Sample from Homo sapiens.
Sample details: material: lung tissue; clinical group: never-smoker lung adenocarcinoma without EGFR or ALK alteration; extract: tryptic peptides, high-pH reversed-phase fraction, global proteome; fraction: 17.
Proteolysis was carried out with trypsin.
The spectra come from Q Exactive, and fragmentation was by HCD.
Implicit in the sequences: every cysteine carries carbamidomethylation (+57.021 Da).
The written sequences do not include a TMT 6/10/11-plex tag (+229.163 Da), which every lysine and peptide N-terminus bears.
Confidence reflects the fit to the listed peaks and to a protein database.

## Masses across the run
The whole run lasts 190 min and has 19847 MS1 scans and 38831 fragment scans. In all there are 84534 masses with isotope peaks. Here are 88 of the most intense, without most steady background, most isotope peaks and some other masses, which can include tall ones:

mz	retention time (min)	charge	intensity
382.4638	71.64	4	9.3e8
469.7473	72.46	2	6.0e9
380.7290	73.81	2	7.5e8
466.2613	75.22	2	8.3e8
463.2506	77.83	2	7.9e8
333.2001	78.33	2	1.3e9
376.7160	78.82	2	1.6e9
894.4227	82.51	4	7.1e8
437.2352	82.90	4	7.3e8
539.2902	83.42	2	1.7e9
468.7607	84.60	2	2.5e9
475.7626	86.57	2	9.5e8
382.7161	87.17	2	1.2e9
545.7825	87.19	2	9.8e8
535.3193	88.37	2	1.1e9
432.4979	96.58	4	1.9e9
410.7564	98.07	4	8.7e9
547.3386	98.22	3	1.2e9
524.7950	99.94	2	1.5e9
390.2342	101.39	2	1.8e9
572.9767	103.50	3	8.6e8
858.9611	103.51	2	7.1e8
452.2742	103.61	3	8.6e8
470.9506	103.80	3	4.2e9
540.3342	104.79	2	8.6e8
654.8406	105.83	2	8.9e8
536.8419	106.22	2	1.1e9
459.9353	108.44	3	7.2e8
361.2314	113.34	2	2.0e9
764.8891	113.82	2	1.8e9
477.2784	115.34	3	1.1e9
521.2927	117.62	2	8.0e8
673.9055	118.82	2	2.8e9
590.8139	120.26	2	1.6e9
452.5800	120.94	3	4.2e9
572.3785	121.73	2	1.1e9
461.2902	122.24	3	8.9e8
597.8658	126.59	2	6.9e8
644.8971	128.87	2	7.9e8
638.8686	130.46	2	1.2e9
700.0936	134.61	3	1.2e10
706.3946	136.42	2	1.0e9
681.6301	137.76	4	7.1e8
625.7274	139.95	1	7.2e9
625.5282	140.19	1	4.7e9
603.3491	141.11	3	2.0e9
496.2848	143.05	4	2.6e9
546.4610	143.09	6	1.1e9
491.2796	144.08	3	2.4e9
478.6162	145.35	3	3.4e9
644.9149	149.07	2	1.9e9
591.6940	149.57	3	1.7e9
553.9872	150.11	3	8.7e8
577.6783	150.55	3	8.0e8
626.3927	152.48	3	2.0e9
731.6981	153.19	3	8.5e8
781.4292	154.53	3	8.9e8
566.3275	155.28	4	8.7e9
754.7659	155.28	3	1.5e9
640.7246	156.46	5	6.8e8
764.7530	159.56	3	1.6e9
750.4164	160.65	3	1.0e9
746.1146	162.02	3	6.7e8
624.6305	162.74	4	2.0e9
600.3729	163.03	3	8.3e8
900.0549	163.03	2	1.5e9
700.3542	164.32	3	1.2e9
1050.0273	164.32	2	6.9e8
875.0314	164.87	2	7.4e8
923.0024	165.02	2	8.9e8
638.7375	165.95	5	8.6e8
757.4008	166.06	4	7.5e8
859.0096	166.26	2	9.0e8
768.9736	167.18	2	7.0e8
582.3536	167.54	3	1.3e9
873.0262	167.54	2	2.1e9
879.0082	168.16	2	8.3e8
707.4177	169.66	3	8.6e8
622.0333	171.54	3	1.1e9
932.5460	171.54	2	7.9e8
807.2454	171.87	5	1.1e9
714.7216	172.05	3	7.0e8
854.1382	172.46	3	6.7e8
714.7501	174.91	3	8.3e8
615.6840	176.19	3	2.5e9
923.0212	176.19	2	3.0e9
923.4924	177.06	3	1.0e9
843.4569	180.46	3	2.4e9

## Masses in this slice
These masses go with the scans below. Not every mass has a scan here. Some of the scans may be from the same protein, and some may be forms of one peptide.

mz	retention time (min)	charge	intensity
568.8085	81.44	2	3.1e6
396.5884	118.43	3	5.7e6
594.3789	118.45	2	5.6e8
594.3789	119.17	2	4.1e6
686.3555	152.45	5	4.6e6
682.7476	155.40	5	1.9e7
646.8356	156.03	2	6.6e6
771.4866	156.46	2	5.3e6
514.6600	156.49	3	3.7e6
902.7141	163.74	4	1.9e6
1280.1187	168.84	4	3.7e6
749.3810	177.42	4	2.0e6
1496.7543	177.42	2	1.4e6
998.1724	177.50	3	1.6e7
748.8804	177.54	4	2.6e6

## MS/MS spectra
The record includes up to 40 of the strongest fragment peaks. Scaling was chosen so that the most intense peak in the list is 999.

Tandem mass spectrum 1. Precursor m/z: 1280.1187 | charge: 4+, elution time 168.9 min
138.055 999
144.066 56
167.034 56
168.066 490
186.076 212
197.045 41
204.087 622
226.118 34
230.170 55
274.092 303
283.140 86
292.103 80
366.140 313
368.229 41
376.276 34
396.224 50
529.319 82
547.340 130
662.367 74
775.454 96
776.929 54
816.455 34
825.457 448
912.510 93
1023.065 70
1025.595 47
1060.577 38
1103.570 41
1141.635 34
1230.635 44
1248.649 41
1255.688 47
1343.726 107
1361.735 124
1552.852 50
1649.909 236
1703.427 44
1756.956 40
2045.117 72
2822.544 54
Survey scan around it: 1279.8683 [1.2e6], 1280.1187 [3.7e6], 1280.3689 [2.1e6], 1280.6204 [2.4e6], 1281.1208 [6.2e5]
Sequences that fit: unknown

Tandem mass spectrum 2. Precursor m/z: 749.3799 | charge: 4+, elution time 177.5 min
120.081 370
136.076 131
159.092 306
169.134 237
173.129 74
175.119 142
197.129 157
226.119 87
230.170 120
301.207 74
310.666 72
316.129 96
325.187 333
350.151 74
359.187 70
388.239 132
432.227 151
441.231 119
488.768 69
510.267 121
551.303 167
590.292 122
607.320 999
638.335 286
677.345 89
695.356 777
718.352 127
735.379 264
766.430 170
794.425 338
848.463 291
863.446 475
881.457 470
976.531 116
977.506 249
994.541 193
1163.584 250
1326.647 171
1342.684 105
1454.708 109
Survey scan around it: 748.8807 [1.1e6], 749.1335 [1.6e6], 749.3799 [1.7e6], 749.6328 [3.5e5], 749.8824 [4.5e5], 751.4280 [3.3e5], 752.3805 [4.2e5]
Sequences that fit:
- ASYSGVSLFSNPVQYWEIQPSTFR via the M+2 peak [85%]
- ASYSGVSLFSN[Deamidated]PVQYWEIQPSTFR via the M+1 peak [10%]
Source protein: Decorin (DCN, P07585)
Fragment matches under the best match: 175.119 [y1]; 510.267 [y4]; 607.320 [y5]; 735.379 [y6]; 848.463 [y7]; 977.506 [y8]; 1163.584 [y9]; 1326.647 [y10]; 1454.708 [y11]; 301.207 [b1]; 388.239 [b2]; 551.303 [b3]; 638.335 [b4]; 695.356 [b5]; 794.425 [b6]; 881.457 [b7]; 994.541 [b8]; 1342.684 [b11]; 590.292 [y5-NH3]; 718.352 [y6-NH3]; 359.187 [y6-H2O^2+]; 677.345 [b5-H2O]; 863.446 [b7-H2O]; 976.531 [b8-H2O]; 766.430 [a6]; 169.134 [internal PV-CO]; 197.129 [internal PV]; 226.119 [internal QP]; 316.129 [internal WE]; 325.187 [internal PVQ]; 350.151 [internal YW]; 120.081 [imm F]; 136.076 [imm Y]; 159.092 [imm W]; 230.170 [whole tag]

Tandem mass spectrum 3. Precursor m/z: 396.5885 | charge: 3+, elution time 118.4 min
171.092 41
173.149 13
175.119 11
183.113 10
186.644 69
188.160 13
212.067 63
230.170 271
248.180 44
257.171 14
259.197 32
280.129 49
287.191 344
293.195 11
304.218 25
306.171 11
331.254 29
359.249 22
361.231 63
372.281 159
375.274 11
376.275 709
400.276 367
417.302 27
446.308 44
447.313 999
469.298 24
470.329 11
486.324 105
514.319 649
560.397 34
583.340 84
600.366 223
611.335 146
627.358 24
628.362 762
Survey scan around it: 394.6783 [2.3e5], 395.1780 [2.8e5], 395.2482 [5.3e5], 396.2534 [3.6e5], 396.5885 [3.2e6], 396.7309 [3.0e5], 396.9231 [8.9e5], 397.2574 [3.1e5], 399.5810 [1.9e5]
Sequences that fit:
- GLNNLAK [98%]
Source protein: Decorin (DCN, P07585)
Fragment matches: 376.275 [y1]; 447.313 [y2]; 560.397 [y3]; 287.191 [b1]; 400.276 [b2]; 514.319 [b3]; 628.362 [b4]; 359.249 [y1-NH3]; 611.335 [b4-NH3]; 259.197 [a1]; 372.281 [a2]; 486.324 [a3]; 600.366 [a4]; 230.170 [whole tag]

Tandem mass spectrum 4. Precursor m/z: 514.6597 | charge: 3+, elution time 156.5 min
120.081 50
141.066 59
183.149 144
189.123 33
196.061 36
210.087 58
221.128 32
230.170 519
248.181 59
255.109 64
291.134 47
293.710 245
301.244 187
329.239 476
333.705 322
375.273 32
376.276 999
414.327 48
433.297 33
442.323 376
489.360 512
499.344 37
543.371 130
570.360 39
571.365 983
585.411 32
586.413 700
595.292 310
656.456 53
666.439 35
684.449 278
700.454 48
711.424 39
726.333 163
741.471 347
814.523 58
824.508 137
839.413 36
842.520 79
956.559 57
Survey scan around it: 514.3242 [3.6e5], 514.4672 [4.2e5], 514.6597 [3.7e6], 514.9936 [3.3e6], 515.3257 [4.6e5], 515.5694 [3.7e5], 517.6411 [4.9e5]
Sequences that fit:
- VIELGTNPLK [99%]
Source protein: Decorin (DCN, P07585)
Fragment matches: 376.276 [y1]; 489.360 [y2]; 586.413 [y3]; 293.710 [y3^2+]; 700.454 [y4]; 329.239 [b1]; 442.323 [b2]; 571.365 [b3]; 684.449 [b4]; 741.471 [b5]; 842.520 [b6]; 956.559 [b7]; 666.439 [b4-H2O]; 824.508 [b6-H2O]; 301.244 [a1]; 414.327 [a2]; 543.371 [a3]; 656.456 [a4]; 814.523 [a6]; 230.170 [whole tag]

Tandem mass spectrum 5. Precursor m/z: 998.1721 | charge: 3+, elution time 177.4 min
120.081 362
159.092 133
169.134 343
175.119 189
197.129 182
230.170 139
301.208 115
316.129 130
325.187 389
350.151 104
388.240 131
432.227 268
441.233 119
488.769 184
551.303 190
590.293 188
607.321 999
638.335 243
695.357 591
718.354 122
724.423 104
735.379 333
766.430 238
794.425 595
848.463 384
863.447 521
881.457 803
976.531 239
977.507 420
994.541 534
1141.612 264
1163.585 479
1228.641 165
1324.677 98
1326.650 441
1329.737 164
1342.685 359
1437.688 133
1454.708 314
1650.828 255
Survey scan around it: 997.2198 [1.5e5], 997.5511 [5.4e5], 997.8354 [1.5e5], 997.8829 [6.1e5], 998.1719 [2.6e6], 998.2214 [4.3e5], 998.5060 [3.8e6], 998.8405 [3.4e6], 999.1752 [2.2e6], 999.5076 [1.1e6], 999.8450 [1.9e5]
Sequences that fit:
- ASYSGVSLFSNPVQYWEIQPSTFR [99%]
Source protein: Decorin (DCN, P07585)
Fragment matches: 175.119 [y1]; 607.321 [y5]; 735.379 [y6]; 848.463 [y7]; 977.507 [y8]; 1163.585 [y9]; 1326.650 [y10]; 1454.708 [y11]; 1650.828 [y13]; 301.208 [b1]; 388.240 [b2]; 551.303 [b3]; 638.335 [b4]; 695.357 [b5]; 794.425 [b6]; 881.457 [b7]; 994.541 [b8]; 1141.612 [b9]; 1228.641 [b10]; 1342.685 [b11]; 590.293 [y5-NH3]; 718.354 [y6-NH3]; 1437.688 [y11-NH3]; 863.447 [b7-H2O]; 976.531 [b8-H2O]; 1324.677 [b11-H2O]; 766.430 [a6]; 169.134 [internal PV-CO]; 197.129 [internal PV]; 316.129 [internal WE]; 325.187 [internal PVQ]; 350.151 [internal YW]; 120.081 [imm F]; 159.092 [imm W]; 230.170 [whole tag]

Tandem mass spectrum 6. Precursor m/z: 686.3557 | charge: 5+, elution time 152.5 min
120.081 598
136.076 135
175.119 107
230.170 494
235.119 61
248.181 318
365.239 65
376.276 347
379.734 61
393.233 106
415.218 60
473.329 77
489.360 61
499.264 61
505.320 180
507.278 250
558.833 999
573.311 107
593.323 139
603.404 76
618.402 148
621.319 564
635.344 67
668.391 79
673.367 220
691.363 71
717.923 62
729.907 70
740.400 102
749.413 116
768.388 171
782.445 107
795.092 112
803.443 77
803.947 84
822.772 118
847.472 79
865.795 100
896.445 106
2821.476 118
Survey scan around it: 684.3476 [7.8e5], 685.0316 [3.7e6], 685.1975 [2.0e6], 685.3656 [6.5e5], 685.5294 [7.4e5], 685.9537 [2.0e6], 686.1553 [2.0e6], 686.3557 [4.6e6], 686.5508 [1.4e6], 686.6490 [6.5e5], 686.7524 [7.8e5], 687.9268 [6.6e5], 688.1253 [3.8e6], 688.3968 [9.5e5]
Sequences that fit:
- YNNFQM[Oxidation]HLDRQQFLNDLRNDIEK via the M+2 peak [98%]
Source protein: Protein transport protein Sec24D (SEC24D, O94855)
Fragment matches: 376.276 [y1]; 505.320 [y2]; 618.402 [y3]; 847.472 [y5]; 558.833 [y7^2+]; 673.367 [y9^2+]; 729.907 [y10^2+]; 803.443 [y11^2+]; 749.413 [y16^3+]; 795.092 [y17^3+]; 393.233 [b1]; 507.278 [b2]; 621.319 [b3]; 768.388 [b4]; 896.445 [b5]; 365.239 [a1]; 593.323 [a3]; 499.264 [internal NDLR]; 120.081 [imm F]; 136.076 [imm Y]; 230.170 [whole tag]; 803.947 [y11^2+ 13C]

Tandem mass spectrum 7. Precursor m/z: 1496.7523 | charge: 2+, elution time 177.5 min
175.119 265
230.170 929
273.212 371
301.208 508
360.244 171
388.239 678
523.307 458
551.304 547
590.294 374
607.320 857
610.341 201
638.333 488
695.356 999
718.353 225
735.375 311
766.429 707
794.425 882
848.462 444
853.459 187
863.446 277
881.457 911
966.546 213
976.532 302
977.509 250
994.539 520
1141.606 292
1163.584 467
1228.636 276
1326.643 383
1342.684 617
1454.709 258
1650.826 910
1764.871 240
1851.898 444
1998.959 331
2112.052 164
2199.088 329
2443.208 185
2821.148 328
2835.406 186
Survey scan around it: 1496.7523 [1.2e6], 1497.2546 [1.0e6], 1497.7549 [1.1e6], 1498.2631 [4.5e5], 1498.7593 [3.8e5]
Same neutral mass as scan 5, at another charge and at about the same time. Recurring here: scan 5's y5, y6, y7, y8, y9, y10, y11 and y13.
Sequences that fit:
- ASYSGVSLFSNPVQYWEIQPSTFR [99%]
Source protein: Decorin (DCN, P07585)
Fragment matches: 175.119 [y1]; 607.320 [y5]; 735.375 [y6]; 848.462 [y7]; 977.509 [y8]; 1163.584 [y9]; 1326.643 [y10]; 1454.709 [y11]; 1650.826 [y13]; 1764.871 [y14]; 1851.898 [y15]; 1998.959 [y16]; 2112.052 [y17]; 2199.088 [y18]; 301.208 [b1]; 388.239 [b2]; 551.304 [b3]; 638.333 [b4]; 695.356 [b5]; 794.425 [b6]; 881.457 [b7]; 994.539 [b8]; 1141.606 [b9]; 1228.636 [b10]; 1342.684 [b11]; 590.294 [y5-NH3]; 718.353 [y6-NH3]; 863.446 [b7-H2O]; 976.532 [b8-H2O]; 273.212 [a1]; 360.244 [a2]; 523.307 [a3]; 610.341 [a4]; 766.429 [a6]; 853.459 [a7]; 966.546 [a8]; 230.170 [whole tag]

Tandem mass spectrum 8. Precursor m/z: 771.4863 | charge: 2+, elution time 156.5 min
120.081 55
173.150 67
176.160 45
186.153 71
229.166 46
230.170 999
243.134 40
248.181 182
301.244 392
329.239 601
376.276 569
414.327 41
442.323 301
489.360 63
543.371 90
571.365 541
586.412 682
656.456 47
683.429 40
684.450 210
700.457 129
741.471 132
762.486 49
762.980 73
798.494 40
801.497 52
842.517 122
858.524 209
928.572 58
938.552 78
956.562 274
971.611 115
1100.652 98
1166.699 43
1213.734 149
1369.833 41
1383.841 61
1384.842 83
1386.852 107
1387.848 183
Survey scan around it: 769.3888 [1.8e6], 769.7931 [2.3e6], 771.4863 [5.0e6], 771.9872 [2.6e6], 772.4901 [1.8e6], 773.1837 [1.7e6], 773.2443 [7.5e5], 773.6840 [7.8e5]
The same neutral mass as scan 4, at another charge and at about the same time. The peaks in common include that scan's b4, b5, b6, b7, y1, y2, y3 and y4.
Sequences that fit:
- VIELGTNPLK [99%]
Source protein: Decorin (DCN, P07585)
Fragment matches: 376.276 [y1]; 489.360 [y2]; 586.412 [y3]; 700.457 [y4]; 801.497 [y5]; 858.524 [y6]; 971.611 [y7]; 1100.652 [y8]; 1213.734 [y9]; 329.239 [b1]; 442.323 [b2]; 571.365 [b3]; 684.450 [b4]; 741.471 [b5]; 842.517 [b6]; 956.562 [b7]; 1166.699 [b9]; 683.429 [y4-NH3]; 938.552 [b7-H2O]; 301.244 [a1]; 414.327 [a2]; 543.371 [a3]; 656.456 [a4]; 928.572 [a7]; 762.486 [precursor-H2O^2+]; 762.980 [precursor-NH3^2+]; 243.134 [internal IE]; 230.170 [whole tag]

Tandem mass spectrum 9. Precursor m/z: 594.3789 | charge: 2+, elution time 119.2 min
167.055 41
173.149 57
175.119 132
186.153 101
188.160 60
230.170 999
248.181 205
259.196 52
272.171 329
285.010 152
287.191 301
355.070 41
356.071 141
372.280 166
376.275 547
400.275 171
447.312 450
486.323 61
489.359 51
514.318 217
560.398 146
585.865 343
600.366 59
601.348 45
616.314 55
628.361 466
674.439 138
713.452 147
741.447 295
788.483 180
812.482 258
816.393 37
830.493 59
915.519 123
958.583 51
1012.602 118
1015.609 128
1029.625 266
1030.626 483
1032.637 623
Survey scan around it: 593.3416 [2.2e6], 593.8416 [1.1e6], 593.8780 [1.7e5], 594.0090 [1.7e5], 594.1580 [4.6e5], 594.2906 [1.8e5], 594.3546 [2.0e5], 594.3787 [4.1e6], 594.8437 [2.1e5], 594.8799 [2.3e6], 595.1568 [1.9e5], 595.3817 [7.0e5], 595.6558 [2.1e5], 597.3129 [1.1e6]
Same neutral mass as scan 3, at another charge. The peaks in common include scan 3's b1, b2, b3, b4, y1, y2 and y3.
Sequences that fit:
- GLNNLAK [99%]
Source protein: Decorin (DCN, P07585)
Fragment matches: 376.275 [y1]; 447.312 [y2]; 560.398 [y3]; 674.439 [y4]; 788.483 [y5]; 287.191 [b1]; 400.275 [b2]; 514.318 [b3]; 628.361 [b4]; 741.447 [b5]; 812.482 [b6]; 259.196 [a1]; 372.280 [a2]; 486.323 [a3]; 600.366 [a4]; 713.452 [a5]; 585.865 [precursor-NH3^2+]; 230.170 [whole tag]

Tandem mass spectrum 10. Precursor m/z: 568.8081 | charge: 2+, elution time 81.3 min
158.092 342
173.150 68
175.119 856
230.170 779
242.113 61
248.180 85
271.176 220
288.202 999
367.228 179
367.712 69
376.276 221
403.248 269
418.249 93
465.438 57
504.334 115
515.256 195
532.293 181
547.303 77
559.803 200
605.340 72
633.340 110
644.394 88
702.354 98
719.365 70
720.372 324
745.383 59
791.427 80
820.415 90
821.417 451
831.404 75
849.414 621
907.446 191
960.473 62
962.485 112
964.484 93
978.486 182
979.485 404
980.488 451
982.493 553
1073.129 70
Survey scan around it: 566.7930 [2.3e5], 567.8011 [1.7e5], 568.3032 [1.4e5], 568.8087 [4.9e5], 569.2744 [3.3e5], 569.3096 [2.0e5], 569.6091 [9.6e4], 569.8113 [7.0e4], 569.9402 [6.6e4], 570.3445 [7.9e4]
Sequences that fit:
- STNTSELR [99%]
Source protein: Transcription factor RelB (RELB, Q01201)
Fragment matches: 175.119 [y1]; 288.202 [y2]; 719.365 [y6]; 820.415 [y7]; 418.249 [b2]; 532.293 [b3]; 633.340 [b4]; 720.372 [b5]; 849.414 [b6]; 158.092 [y1-NH3]; 271.176 [y2-NH3]; 831.404 [b6-H2O]; 821.417 [a6]; 559.803 [precursor-H2O^2+]; 230.170 [whole tag]

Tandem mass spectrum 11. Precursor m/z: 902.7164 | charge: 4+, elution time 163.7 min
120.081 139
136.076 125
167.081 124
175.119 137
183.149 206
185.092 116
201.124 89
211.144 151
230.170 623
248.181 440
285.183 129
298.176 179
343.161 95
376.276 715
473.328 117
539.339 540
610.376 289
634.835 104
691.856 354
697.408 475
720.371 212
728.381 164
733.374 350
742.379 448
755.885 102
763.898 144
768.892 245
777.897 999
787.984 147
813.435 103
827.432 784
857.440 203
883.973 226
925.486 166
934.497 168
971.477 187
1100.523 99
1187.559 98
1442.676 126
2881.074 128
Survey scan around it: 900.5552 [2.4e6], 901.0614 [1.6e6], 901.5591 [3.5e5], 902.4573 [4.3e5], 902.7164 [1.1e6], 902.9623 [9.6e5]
Sequences that fit:
- RPEFFTFGGNTAVLTPLSPSASENCSAYK via the M+1 peak [99%]
Source protein: Trafficking protein particle complex subunit 8 (TRAPPC8, Q9Y2L5)
Fragment matches: 376.276 [y1]; 539.339 [y2]; 610.376 [y3]; 697.408 [y4]; 857.440 [y5]; 971.477 [y6]; 1100.523 [y7]; 1187.559 [y8]; 1442.676 [y11]; 634.835 [b9^2+]; 691.856 [b10^2+]; 742.379 [b11^2+]; 777.897 [b12^2+]; 827.432 [b13^2+]; 883.973 [b14^2+]; 934.497 [b15^2+]; 298.176 [b3-NH3^2+]; 733.374 [b11-H2O^2+]; 768.892 [b12-H2O^2+]; 925.486 [b15-H2O^2+]; 167.081 [internal SP-H2O]; 183.149 [internal PL-CO]; 185.092 [internal SP]; 201.124 [internal LS]; 211.144 [internal PL]; 343.161 [internal SPSA]; 120.081 [imm F]; 136.076 [imm Y]; 230.170 [whole tag]

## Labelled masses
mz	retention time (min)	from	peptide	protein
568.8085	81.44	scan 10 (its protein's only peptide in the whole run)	STNTSELR	RELB (rests on one peptide)
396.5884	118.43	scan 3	GLNNLAK	DCN
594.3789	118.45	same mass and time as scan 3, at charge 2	GLNNLAK	DCN
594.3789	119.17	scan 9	GLNNLAK	DCN
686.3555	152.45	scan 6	YNNFQM[Oxidation]HLDRQQFLNDLRNDIEK via the M+2 peak	SEC24D
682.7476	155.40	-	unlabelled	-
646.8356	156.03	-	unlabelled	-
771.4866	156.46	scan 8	VIELGTNPLK	DCN
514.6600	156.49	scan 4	VIELGTNPLK	DCN
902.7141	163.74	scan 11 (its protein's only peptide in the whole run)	RPEFFTFGGNTAVLTPLSPSASENCSAYK via the M+1 peak	TRAPPC8 (rests on one peptide)
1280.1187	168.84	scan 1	unlabelled	-
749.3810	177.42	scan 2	ASYSGVSLFSNPVQYWEIQPSTFR via the M+2 peak	DCN
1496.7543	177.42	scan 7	ASYSGVSLFSNPVQYWEIQPSTFR	DCN
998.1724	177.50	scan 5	ASYSGVSLFSNPVQYWEIQPSTFR	DCN
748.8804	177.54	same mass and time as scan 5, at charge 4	ASYSGVSLFSNPVQYWEIQPSTFR	DCN

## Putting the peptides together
- Scans 2, 3, 4, 5, 7, 8 and 9: 3 peptides of Decorin (DCN, P07585). These scans cover residues 178-187, 243-249 and 322-345 of its 359 residues.